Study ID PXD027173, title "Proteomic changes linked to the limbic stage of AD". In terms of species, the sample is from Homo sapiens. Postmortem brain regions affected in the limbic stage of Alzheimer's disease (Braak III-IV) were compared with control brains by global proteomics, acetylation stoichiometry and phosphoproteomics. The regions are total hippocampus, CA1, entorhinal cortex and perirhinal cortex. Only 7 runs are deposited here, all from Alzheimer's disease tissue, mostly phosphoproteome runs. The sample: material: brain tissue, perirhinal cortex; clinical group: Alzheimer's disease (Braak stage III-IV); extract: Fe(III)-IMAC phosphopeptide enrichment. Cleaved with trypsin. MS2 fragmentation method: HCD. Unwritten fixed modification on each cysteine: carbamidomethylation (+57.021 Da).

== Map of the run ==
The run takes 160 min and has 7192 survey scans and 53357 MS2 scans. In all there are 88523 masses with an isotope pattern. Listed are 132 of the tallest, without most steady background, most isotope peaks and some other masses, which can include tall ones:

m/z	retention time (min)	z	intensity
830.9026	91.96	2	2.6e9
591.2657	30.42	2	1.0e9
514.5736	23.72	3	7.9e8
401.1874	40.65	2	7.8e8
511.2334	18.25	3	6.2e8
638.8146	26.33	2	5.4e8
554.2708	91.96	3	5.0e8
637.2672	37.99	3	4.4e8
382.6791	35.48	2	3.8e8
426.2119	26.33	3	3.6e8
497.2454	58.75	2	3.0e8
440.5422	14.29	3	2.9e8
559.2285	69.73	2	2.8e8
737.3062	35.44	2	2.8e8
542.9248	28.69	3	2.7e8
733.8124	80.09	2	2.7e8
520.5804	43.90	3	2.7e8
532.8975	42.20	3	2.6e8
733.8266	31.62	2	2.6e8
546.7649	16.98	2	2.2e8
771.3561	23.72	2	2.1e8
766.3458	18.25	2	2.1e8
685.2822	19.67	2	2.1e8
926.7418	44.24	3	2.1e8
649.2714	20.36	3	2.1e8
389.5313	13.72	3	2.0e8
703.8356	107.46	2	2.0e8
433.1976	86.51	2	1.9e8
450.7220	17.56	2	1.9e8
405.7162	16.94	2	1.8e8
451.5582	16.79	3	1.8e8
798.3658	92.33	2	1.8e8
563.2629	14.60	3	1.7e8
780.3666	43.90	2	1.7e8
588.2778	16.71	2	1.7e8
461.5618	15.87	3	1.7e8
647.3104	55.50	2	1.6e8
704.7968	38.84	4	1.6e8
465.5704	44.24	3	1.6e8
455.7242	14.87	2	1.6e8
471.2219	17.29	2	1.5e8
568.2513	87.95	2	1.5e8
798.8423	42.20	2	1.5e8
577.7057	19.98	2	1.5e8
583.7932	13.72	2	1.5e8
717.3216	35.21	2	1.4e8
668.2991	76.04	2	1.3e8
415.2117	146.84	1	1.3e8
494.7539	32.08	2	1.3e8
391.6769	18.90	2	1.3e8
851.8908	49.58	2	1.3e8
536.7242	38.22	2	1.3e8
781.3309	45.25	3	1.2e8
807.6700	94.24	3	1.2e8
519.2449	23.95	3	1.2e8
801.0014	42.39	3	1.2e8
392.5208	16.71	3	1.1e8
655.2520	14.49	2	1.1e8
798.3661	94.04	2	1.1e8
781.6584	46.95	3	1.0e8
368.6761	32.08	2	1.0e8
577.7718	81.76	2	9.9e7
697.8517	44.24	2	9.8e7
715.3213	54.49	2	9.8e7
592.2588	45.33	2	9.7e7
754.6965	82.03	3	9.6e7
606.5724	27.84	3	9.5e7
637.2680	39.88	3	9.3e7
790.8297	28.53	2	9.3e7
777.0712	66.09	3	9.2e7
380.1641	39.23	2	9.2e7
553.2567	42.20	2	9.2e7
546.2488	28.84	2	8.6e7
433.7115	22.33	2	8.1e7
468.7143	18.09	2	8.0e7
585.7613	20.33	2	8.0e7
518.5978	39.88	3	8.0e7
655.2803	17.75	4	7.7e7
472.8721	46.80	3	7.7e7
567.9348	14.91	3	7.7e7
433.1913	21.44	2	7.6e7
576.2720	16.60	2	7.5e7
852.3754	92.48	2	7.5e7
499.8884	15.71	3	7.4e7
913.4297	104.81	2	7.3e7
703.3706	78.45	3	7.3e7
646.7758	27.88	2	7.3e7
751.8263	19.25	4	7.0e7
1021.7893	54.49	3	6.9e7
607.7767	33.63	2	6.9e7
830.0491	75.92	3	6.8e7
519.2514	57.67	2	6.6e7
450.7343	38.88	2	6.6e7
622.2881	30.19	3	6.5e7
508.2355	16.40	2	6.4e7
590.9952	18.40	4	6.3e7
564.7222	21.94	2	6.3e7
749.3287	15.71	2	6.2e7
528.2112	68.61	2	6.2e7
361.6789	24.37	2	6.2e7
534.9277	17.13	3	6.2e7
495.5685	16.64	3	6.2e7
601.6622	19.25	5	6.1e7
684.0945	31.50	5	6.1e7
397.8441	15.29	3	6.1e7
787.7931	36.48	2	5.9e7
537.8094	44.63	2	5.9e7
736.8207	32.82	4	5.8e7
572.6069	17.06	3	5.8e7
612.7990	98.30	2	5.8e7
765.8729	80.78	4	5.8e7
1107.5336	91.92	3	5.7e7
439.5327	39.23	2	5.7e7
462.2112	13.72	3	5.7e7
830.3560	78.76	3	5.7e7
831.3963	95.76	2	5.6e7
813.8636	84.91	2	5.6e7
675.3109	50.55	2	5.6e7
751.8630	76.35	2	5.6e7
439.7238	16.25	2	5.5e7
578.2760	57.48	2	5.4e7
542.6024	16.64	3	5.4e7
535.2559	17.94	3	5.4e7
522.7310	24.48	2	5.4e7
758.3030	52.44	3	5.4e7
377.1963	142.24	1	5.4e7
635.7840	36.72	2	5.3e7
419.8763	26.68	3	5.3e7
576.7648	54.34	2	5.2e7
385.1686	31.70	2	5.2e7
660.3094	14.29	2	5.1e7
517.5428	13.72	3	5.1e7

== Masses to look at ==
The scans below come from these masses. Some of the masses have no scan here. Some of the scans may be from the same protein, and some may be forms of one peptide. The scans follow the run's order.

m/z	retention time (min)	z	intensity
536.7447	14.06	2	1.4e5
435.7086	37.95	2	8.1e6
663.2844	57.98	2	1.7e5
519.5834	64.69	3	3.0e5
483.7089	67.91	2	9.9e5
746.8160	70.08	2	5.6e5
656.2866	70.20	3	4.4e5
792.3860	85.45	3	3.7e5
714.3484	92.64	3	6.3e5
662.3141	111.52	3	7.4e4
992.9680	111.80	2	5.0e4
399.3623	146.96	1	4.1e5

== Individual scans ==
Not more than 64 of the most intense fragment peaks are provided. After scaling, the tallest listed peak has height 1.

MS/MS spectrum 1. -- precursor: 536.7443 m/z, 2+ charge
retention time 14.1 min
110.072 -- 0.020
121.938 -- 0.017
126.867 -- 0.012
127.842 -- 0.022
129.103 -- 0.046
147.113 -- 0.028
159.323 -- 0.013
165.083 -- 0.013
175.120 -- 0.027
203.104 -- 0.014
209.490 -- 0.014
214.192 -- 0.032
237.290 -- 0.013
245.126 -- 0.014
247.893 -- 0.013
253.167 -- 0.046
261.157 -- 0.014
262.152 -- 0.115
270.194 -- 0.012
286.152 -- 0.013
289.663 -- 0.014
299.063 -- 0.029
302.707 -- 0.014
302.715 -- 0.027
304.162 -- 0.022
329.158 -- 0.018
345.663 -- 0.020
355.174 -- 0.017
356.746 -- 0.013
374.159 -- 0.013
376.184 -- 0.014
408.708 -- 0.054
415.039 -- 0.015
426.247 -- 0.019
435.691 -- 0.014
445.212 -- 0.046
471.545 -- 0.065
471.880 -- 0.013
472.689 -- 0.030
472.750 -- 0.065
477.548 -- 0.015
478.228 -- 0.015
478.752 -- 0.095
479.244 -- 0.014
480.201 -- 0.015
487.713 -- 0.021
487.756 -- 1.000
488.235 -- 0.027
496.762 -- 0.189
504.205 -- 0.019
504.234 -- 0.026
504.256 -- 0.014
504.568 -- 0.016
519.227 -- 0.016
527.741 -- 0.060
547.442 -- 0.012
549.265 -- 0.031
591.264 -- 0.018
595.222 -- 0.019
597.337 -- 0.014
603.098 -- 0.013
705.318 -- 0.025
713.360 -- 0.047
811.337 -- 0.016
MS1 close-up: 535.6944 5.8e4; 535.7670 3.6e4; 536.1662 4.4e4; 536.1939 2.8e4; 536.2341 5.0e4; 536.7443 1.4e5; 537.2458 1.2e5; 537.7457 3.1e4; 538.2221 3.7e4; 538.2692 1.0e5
Ions assigned: 175.120 -> y1 +R; 262.152 -> y2 +S; 478.228 -> y4 +SE; 549.265 -> y5 +A; 480.201 -> y8++ +RS[+79.9663]S; 270.194 -> b2 +LR; 811.337 -> b7; 245.126 -> y2-NH3; 705.318 -> y7-H3PO4; 253.167 -> b2-NH3; 426.247 -> b4-H3PO4; 713.360 -> b7-H3PO4; 487.756 -> precursor-H3PO4++; 527.741 -> precursor-H2O++
Best candidate: LRS[+79.9663]SASESR (weak); alternatively LRSS[+79.9663]ASESR (weak)
Localization is not certain.
Protein: IQ motif and SEC7 domain-containing protein 2 (IQSEC2, Q5JU85)

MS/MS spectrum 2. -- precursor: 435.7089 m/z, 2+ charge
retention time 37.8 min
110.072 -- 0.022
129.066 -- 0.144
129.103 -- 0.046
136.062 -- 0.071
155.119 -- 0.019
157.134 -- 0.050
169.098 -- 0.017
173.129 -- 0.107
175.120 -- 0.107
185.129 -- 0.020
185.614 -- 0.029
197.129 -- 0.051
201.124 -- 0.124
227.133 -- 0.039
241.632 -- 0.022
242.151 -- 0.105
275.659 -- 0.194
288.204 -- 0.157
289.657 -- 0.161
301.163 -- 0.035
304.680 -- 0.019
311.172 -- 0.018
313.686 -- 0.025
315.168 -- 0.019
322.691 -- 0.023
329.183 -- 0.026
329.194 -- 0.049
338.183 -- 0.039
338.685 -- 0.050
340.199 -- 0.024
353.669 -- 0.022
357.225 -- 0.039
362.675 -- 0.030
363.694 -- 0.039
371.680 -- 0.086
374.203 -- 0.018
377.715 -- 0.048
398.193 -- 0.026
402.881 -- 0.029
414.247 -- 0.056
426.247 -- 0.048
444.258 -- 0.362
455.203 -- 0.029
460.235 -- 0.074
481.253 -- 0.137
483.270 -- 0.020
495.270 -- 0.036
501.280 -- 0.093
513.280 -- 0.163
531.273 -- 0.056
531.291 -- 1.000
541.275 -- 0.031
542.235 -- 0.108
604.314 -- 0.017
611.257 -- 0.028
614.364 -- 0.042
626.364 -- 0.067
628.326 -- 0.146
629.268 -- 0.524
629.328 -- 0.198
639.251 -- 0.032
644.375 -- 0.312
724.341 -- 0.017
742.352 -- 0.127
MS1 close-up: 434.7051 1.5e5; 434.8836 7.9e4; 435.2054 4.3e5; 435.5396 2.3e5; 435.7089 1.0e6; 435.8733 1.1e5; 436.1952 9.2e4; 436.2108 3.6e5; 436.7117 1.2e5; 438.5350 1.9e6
Ions assigned: 175.120 -> y1 +R; 288.204 -> y2 +L; 455.203 -> y3 +S[+79.9663]; 542.235 -> y4 +S; 629.268 -> y5 +S; 742.352 -> y6 +L; 371.680 -> y6++; 129.066 -> b2 +GA; 242.151 -> b3 +L; 329.183 -> b4 +S; 357.225 -> y3-H3PO4; 444.258 -> y4-H3PO4; 531.291 -> y5-H3PO4; 611.257 -> y5-H2O; 644.375 -> y6-H3PO4; 724.341 -> y6-H2O; 322.691 -> y6-H3PO4++; 362.675 -> y6-H2O++; 398.193 -> y7-H2O++; 311.172 -> b4-H2O; 157.134 -> internal-AL-CO; 173.129 -> internal-LS-CO; 185.129 -> internal-AL; 201.124 -> internal-LS
Best candidate: GALSSS[+79.9663]LR (very strong)
Protein: IQ motif and SEC7 domain-containing protein 2 (IQSEC2, Q5JU85)

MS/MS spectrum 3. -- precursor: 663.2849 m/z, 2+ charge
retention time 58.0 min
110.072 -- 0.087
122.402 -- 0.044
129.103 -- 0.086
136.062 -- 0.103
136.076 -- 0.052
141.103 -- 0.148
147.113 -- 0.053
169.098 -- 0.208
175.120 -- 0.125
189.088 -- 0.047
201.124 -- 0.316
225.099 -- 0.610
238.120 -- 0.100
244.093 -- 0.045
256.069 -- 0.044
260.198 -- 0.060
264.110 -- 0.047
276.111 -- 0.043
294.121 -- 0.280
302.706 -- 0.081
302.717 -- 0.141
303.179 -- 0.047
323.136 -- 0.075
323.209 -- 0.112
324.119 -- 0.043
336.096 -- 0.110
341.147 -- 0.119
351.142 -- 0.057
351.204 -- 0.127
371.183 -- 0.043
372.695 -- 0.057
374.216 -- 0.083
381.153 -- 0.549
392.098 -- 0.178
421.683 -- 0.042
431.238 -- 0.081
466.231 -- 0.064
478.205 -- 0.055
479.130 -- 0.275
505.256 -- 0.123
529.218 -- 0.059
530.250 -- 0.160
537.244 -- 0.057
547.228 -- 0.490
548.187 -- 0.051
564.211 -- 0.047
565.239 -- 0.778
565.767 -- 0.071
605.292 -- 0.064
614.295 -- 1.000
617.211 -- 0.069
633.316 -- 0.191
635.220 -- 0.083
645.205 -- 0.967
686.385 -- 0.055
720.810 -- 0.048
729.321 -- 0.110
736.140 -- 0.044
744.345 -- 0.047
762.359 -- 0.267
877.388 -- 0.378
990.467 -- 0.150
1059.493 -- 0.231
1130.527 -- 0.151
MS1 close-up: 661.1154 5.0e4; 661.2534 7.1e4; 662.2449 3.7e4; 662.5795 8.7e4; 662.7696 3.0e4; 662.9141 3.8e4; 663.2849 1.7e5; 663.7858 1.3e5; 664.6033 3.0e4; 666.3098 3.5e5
Ions assigned: 175.120 -> y1 +R; 303.179 -> y3 +GA; 374.216 -> y4 +A; 505.256 -> y5 +M; 633.316 -> y7 +GA; 762.359 -> y8 +E; 877.388 -> y9 +D; 990.467 -> y10 +L; 169.098 -> b2 +PA; 336.096 -> b3 +S[+79.9663]; 564.211 -> b5 +LD; 744.345 -> y8-H2O; 1059.493 -> y11-H3PO4; 530.250 -> y11-H3PO4++; 1130.527 -> y12-H3PO4; 565.767 -> y12-H3PO4++; 238.120 -> b3-H3PO4; 351.204 -> b4-H3PO4; 466.231 -> b5-H3PO4; 141.103 -> a2; 614.295 -> precursor-H3PO4++
Best candidate: PAS[+79.9663]LDEGAMAGAR (very strong)
Protein: IQ motif and SEC7 domain-containing protein 2 (IQSEC2, Q5JU85)

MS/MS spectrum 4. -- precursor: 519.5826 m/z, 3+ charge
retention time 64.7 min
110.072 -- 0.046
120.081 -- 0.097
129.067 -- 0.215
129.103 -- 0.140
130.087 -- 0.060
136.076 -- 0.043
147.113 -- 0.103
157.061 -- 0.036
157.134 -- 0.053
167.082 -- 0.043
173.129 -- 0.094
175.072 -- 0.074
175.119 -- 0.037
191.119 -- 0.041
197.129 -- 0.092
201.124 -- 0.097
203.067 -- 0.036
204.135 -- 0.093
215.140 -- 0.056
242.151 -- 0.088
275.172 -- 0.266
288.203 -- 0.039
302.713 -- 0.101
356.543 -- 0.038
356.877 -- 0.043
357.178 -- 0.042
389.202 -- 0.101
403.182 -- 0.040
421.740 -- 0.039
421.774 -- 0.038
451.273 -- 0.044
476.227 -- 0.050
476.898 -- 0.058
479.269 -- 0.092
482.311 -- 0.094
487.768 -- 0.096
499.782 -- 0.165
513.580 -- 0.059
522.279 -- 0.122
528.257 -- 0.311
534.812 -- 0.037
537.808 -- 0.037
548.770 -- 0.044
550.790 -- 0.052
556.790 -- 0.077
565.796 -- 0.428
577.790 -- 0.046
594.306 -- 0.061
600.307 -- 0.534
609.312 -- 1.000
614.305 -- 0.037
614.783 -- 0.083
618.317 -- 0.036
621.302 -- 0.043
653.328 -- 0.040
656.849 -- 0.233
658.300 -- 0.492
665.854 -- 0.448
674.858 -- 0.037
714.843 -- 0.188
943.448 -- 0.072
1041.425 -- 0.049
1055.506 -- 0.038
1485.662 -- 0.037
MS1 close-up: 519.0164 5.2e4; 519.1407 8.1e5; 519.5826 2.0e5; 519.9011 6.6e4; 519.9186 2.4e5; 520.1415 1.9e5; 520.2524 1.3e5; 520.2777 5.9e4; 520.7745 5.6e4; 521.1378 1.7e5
Relative to scan 2, this peptide measures about 686.32 Da heavier. Shared peaks include scan 2's b2 and b3. Moved by the same mass, divided by the ion's charge: scan 2's y6++ to 714.843 (y13++ here).
Ions assigned: 147.113 -> y1 +K; 204.135 -> y2 +G; 275.172 -> y3 +A; 487.768 -> y9++; 614.783 -> y11++ +SS[+79.9663]; 658.300 -> y12++ +S; 714.843 -> y13++ +L; 476.898 -> y13+++; 129.067 -> b2 +GA; 242.151 -> b3 +L; 129.103 -> y1-H2O; 130.087 -> y1-NH3; 522.279 -> y10-H3PO4++; 565.796 -> y11-H3PO4++; 609.312 -> y12-H3PO4++; 665.854 -> y13-H3PO4++; 513.580 -> precursor-H2O+++; 157.061 -> internal-SS-H2O; 173.129 -> internal-LS-CO; 175.072 -> internal-SS; 201.124 -> internal-LS; 203.067 -> internal-SD
Best candidate: GALSSS[+79.9663]LRDLSDAGK (moderate); alternatively GALSSSLRDLS[+79.9663]DAGK (very weak)
Localization is not certain.
Protein: IQ motif and SEC7 domain-containing protein 2 (IQSEC2, Q5JU85)

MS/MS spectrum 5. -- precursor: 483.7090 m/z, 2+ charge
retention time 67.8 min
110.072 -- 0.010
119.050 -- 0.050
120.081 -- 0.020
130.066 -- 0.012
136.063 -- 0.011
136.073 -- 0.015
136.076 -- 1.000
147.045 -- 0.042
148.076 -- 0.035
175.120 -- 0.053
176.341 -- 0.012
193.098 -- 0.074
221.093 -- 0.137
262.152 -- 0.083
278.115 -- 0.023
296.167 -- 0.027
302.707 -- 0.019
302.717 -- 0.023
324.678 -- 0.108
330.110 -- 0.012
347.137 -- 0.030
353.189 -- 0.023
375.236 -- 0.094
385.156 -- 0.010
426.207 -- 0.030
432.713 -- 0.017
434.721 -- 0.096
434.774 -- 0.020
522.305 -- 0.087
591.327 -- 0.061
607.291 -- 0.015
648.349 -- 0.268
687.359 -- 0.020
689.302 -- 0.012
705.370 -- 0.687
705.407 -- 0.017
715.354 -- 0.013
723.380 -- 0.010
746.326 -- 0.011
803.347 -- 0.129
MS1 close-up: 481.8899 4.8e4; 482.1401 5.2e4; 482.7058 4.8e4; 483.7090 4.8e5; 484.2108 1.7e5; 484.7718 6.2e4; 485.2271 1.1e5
Ions assigned: 175.120 -> y1 +R; 262.152 -> y2 +S; 375.236 -> y3 +L; 522.305 -> y4 +F; 689.302 -> y5 +S[+79.9663]; 746.326 -> y6 +G; 803.347 -> y7 +G; 221.093 -> b2 +YG; 278.115 -> b3 +G; 591.327 -> y5-H3PO4; 296.167 -> y5-H3PO4++; 648.349 -> y6-H3PO4; 324.678 -> y6-H3PO4++; 705.370 -> y7-H3PO4; 353.189 -> y7-H3PO4++; 347.137 -> b4-H3PO4; 607.291 -> b6-H3PO4; 193.098 -> a2; 434.721 -> precursor-H3PO4++; 120.081 -> Imm-F; 136.076 -> Imm-Y
Best candidate: YGGS[+79.9663]FLSR (very strong)
Protein: IQ motif and SEC7 domain-containing protein 2 (IQSEC2, Q5JU85)

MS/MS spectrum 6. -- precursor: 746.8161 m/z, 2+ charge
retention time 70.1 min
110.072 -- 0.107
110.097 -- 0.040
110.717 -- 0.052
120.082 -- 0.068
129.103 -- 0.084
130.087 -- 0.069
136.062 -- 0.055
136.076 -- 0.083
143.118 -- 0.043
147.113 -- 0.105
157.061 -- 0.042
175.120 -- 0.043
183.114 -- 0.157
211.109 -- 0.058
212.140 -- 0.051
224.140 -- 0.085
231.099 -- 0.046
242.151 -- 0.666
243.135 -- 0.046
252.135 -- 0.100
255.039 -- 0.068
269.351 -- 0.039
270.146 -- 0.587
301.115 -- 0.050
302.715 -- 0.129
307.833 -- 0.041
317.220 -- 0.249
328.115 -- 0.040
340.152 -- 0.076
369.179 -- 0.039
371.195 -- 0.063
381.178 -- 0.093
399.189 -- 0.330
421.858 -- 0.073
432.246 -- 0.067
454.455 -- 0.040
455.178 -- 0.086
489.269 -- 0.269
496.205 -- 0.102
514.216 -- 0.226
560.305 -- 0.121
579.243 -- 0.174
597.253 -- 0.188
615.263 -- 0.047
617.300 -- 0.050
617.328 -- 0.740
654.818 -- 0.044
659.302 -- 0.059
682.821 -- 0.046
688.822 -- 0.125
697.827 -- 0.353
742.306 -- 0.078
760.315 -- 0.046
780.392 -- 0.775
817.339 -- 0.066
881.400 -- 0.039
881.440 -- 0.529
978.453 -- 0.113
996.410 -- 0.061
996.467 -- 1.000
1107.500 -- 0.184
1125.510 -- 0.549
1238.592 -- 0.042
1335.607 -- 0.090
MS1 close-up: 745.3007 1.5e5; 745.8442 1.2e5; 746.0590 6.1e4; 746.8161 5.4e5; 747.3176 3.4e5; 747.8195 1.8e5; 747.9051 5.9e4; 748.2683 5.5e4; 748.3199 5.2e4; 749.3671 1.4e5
Ions assigned: 147.113 -> y1 +K; 317.220 -> y3 +GL; 432.246 -> y4 +D; 489.269 -> y5 +G; 560.305 -> y6 +A; 617.328 -> y7 +G; 780.392 -> y8 +Y; 881.440 -> y9 +T; 996.467 -> y10 +D; 1125.510 -> y11 +E; 1238.592 -> y12 +L; 255.039 -> b2 +SS[+79.9663]; 129.103 -> y1-H2O; 130.087 -> y1-NH3; 978.453 -> y10-H2O; 1107.500 -> y11-H2O; 157.061 -> b2-H3PO4; 270.146 -> b3-H3PO4; 399.189 -> b4-H3PO4; 514.216 -> b5-H3PO4; 615.263 -> b6-H3PO4; 697.827 -> precursor-H3PO4++; 243.135 -> internal-LE; 301.115 -> internal-GAGD; 136.076 -> Imm-Y
Best candidate: SS[+79.9663]LEDTYGAGDGLK (moderate); alternatively S[+79.9663]SLEDTYGAGDGLK (very weak)
Localization is not certain.
Protein: IQ motif and SEC7 domain-containing protein 2 (IQSEC2, Q5JU85)

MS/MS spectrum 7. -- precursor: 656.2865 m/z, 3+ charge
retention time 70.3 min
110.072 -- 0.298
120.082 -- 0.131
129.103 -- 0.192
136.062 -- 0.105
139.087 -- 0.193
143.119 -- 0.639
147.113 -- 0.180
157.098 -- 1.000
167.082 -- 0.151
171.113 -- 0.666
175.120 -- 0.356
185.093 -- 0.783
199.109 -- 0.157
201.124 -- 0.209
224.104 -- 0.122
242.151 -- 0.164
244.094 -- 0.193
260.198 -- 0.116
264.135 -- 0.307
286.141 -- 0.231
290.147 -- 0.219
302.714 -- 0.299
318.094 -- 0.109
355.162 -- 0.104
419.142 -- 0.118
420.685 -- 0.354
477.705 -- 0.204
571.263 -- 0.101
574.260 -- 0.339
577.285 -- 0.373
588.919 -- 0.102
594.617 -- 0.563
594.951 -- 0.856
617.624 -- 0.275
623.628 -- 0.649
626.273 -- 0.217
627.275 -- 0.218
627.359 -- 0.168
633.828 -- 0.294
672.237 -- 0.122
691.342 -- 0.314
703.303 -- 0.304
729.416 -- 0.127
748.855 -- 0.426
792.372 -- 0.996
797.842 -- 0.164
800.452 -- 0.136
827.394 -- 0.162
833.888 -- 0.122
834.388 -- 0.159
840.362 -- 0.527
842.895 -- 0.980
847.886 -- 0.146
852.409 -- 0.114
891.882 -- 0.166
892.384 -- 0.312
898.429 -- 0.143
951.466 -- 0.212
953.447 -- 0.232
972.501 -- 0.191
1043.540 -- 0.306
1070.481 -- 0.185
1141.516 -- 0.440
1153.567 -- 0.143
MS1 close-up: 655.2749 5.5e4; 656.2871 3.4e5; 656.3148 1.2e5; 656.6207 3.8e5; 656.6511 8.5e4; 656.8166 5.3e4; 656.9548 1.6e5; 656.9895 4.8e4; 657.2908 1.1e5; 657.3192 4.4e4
Ions assigned: 175.120 -> y1 +R; 290.147 -> y2 +D; 672.237 -> y5 +SQS[+79.9663]; 626.273 -> y10++; 797.842 -> y13++ +DDI; 891.882 -> y15++ +TS; 627.275 -> y16+++ +P; 185.093 -> b2 +SP; 286.141 -> b3 +T; 574.260 -> y5-H3PO4; 703.303 -> y6-H3PO4; 840.362 -> y7-H3PO4; 420.685 -> y7-H3PO4++; 953.447 -> y8-H3PO4; 1153.567 -> y10-H3PO4; 577.285 -> y10-H3PO4++; 633.828 -> y11-H3PO4++; 691.342 -> y12-H3PO4++; 748.855 -> y13-H3PO4++; 792.372 -> y14-H3PO4++; 842.895 -> y15-H3PO4++; 167.082 -> b2-H2O; 355.162 -> b4-H2O; 847.886 -> b16-H3PO4++; 157.098 -> a2; 623.628 -> precursor-H3PO4+++; 171.113 -> internal-PT-CO; 199.109 -> internal-PT; 201.124 -> internal-IS; 318.094 -> internal-SDD; 419.142 -> internal-TSDD; 110.072 -> Imm-H; 892.384 -> y15++ isotope
Best candidate: SPTSDDISLLHESQS[+79.9663]DR (moderate); alternatively SPTSDDISLLHES[+79.9663]QSDR (very weak)
Localization is not certain.
Protein: RING finger protein 11 (RNF11, Q9Y3C5)

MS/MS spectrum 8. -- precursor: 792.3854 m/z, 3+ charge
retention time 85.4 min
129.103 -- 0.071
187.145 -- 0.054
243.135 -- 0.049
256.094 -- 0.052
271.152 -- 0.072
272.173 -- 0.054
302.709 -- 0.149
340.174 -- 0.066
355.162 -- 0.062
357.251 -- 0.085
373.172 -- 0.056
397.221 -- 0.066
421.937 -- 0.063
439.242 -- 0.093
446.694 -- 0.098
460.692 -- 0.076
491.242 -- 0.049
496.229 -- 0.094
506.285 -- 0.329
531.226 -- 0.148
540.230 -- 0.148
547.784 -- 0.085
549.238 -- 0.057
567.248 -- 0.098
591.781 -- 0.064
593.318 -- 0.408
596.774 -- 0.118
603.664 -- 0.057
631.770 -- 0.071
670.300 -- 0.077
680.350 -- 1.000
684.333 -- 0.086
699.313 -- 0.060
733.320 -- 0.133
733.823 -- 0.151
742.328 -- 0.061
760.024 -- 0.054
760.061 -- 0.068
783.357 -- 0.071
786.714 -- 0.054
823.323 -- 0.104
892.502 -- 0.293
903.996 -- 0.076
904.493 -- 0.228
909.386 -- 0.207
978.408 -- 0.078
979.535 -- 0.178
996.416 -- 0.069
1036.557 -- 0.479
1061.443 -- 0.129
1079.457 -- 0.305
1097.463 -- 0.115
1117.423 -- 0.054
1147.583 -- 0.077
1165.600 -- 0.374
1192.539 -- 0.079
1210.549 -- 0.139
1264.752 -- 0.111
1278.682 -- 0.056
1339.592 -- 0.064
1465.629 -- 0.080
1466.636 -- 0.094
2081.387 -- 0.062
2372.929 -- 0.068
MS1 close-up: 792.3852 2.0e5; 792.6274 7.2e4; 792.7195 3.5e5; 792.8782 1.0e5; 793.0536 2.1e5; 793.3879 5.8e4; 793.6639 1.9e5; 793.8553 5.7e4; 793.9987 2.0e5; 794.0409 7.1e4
Ions assigned: 506.285 -> y4; 593.318 -> y5 +S; 680.350 -> y6 +S; 397.221 -> y7++ +I; 892.502 -> y8 +V; 979.535 -> y9 +S; 1036.557 -> y10 +G; 1165.600 -> y11 +E; 1278.682 -> y12 +I; 271.152 -> b2 +RN; 909.386 -> b8; 996.416 -> b9 +S; 1097.463 -> b10 +T; 549.238 -> b10++; 1210.549 -> b11 +I; 1339.592 -> b12 +E; 670.300 -> b12++; 742.328 -> b14++ +GS; 1147.583 -> y11-H2O; 340.174 -> b3-H3PO4; 439.242 -> b4-H3PO4; 978.408 -> b9-H2O; 1079.457 -> b10-H2O; 540.230 -> b10-H2O++; 1192.539 -> b11-H2O; 596.774 -> b11-H2O++; 1465.629 -> b14-H2O; 733.320 -> b14-H2O++; 786.714 -> precursor-NH3+++; 243.135 -> internal-IE; 373.172 -> internal-GSLD; 733.823 -> b14-H2O++ isotope; 1466.636 -> b14-H2O isotope
Best candidate: RNS[+79.9663]VGSLDSTIEGSVISSPRPH (strong); alternatively RNSVGS[+79.9663]LDSTIEGSVISSPRPH (very weak)
Localization is not certain.
Protein: IQ motif and SEC7 domain-containing protein 2 (IQSEC2, Q5JU85)

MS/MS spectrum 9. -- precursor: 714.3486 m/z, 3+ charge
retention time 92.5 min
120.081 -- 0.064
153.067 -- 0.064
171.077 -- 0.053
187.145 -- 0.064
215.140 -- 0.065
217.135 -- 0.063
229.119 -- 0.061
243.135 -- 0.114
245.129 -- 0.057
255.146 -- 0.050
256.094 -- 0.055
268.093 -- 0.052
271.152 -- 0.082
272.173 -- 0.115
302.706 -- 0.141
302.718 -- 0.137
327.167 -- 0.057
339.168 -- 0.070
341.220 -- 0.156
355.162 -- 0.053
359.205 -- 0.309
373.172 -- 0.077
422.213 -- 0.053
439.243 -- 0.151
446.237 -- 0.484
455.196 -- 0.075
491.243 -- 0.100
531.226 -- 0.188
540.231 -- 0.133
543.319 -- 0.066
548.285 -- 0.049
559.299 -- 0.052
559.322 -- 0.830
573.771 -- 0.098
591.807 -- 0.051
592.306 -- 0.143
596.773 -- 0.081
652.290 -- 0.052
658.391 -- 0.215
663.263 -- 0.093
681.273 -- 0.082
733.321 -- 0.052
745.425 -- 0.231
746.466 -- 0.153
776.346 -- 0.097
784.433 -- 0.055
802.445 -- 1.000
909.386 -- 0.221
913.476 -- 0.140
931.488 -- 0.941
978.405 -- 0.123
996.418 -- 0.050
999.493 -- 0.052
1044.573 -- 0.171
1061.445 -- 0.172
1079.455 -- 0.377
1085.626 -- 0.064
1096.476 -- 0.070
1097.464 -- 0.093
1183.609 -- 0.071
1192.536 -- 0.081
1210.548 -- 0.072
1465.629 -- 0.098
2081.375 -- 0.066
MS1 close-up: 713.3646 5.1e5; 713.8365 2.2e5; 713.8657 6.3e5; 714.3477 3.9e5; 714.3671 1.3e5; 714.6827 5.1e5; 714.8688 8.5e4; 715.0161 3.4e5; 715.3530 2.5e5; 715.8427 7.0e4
Relative to scan 8, this peptide measures about 234.11 Da lighter. Recurring here: that scan's b2, b8, b9, b10 and b11. Moved by the same mass: that scan's y4 to 272.173 (y2 here), y5 to 359.205 (y3 here), y6 to 446.237 (y4 here), y8 to 658.391 (y6 here), y9 to 745.425 (y7 here).
Ions assigned: 272.173 -> y2 +PR; 359.205 -> y3 +S; 446.237 -> y4 +S; 559.322 -> y5 +I; 658.391 -> y6 +V; 745.425 -> y7 +S; 802.445 -> y8 +G; 931.488 -> y9 +E; 1044.573 -> y10 +I; 271.152 -> b2 +RN; 681.273 -> b6; 909.386 -> b8 +LD; 455.196 -> b8++; 996.418 -> b9 +S; 1097.464 -> b10 +T; 1210.548 -> b11 +I; 255.146 -> y2-NH3; 784.433 -> y8-H2O; 913.476 -> y9-H2O; 439.243 -> b4-H3PO4; 663.263 -> b6-H2O; 776.346 -> b7-H2O; 978.405 -> b9-H2O; 999.493 -> b10-H3PO4; 1079.455 -> b10-H2O; 540.231 -> b10-H2O++; 1192.536 -> b11-H2O; 596.773 -> b11-H2O++; 1465.629 -> b14-H2O; 733.321 -> b14-H2O++; 187.145 -> internal-TI-CO; 215.140 -> internal-TI; 229.119 -> internal-LD; 243.135 -> internal-IE; 373.172 -> internal-GSLD
Best candidate: RNS[+79.9663]VGSLDSTIEGSVISSPR (very strong)
Protein: IQ motif and SEC7 domain-containing protein 2 (IQSEC2, Q5JU85)

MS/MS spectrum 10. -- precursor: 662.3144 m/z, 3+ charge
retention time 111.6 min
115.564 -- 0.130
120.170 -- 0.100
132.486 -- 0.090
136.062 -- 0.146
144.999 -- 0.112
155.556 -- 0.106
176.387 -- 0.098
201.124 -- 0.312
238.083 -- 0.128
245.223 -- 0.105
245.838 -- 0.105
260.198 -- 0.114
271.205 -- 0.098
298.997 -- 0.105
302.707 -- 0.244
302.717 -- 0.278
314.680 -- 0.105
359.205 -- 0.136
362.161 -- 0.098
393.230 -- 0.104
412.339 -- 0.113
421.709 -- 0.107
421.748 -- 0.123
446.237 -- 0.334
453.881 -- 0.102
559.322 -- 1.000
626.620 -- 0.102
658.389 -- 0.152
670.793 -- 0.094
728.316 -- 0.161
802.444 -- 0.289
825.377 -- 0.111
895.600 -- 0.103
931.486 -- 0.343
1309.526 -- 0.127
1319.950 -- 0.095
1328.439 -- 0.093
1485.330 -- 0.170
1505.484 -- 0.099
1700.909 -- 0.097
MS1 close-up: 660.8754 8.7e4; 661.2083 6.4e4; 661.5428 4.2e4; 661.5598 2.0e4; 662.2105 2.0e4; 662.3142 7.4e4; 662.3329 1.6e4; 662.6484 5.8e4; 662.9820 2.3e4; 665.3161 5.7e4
Ions assigned: 359.205 -> y3 +SPR; 446.237 -> y4 +S; 559.322 -> y5 +I; 658.389 -> y6 +V; 802.444 -> y8 +GS; 931.486 -> y9 +E; 1309.526 -> b13-H2O
Best candidate: NSVGSLDS[+79.9663]TIEGSVISSPR (very weak); alternatively NSVGS[+79.9663]LDSTIEGSVISSPR (very weak); alternatively NS[+79.9663]VGSLDSTIEGSVISSPR (very weak); alternatively NSVGSLDST[+79.9663]IEGSVISSPR (very weak)
Localization is not certain.
Protein: IQ motif and SEC7 domain-containing protein 2 (IQSEC2, Q5JU85)

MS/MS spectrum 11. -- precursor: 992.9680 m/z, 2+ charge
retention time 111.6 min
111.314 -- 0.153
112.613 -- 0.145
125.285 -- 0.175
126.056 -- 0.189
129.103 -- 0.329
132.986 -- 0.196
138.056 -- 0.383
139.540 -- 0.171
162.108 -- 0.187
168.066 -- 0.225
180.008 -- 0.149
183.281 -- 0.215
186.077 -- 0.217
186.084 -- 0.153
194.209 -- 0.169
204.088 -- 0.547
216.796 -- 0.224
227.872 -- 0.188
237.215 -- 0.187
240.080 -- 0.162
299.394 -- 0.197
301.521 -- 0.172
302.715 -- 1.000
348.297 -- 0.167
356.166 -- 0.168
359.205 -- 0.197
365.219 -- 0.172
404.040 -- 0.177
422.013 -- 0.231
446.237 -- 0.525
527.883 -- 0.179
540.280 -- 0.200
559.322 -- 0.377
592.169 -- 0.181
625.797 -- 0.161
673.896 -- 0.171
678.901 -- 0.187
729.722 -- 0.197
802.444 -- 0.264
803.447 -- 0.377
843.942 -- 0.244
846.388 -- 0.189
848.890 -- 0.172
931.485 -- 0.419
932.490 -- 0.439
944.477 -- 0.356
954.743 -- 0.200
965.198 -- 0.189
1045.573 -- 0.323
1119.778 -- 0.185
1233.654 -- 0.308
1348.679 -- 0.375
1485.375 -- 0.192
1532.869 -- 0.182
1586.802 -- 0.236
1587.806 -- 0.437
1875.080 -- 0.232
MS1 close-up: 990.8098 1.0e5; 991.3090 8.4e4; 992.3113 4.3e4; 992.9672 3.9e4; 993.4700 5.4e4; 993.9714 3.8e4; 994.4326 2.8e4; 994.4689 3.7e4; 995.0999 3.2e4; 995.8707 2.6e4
Compared with scan 9, the neutral mass is about 156.10 Da lighter. Shared peaks include scan 9's y3, y4, y5, y8 and y9.
Ions assigned: 359.205 -> y3 +SPR; 446.237 -> y4 +S; 559.322 -> y5 +I; 802.444 -> y8 +GSV; 931.485 -> y9 +E; 1586.802 -> y16-H3PO4; 540.280 -> b6-H3PO4; 932.490 -> y9 isotope; 1587.806 -> y16-H3PO4 isotope
Best candidate: NSVGS[+79.9663]LDSTIEGSVISSPR (weak); alternatively NSVGSLDS[+79.9663]TIEGSVISSPR (very weak); alternatively NS[+79.9663]VGSLDSTIEGSVISSPR (very weak)
Localization is not certain.
Protein: IQ motif and SEC7 domain-containing protein 2 (IQSEC2, Q5JU85)

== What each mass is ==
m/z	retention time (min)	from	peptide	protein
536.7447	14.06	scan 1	LRS[+79.9663]SASESR (site uncertain)	IQSEC2
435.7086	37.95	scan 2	GALSSS[+79.9663]LR	IQSEC2
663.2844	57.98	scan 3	PAS[+79.9663]LDEGAMAGAR	IQSEC2
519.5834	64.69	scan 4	GALSSS[+79.9663]LRDLSDAGK (site uncertain)	IQSEC2
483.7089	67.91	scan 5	YGGS[+79.9663]FLSR	IQSEC2
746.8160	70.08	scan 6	SS[+79.9663]LEDTYGAGDGLK (site uncertain)	IQSEC2
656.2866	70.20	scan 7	SPTSDDISLLHESQS[+79.9663]DR (site uncertain)	RNF11
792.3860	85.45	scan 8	RNS[+79.9663]VGSLDSTIEGSVISSPRPH (site uncertain)	IQSEC2
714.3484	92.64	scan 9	RNS[+79.9663]VGSLDSTIEGSVISSPR	IQSEC2
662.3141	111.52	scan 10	NSVGSLDS[+79.9663]TIEGSVISSPR (site uncertain)	IQSEC2
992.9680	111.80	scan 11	NSVGS[+79.9663]LDSTIEGSVISSPR (site uncertain)	IQSEC2
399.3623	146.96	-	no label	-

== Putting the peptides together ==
- Scans 1, 2, 3, 4, 5, 6, 8, 9, 10 and 11: 9 peptides of IQ motif and SEC7 domain-containing protein 2 (IQSEC2, Q5JU85). These scans cover residues 341-348, 370-378, 410-422, 1123-1136, 1138-1152 and 1156-1177 of its 1488 residues.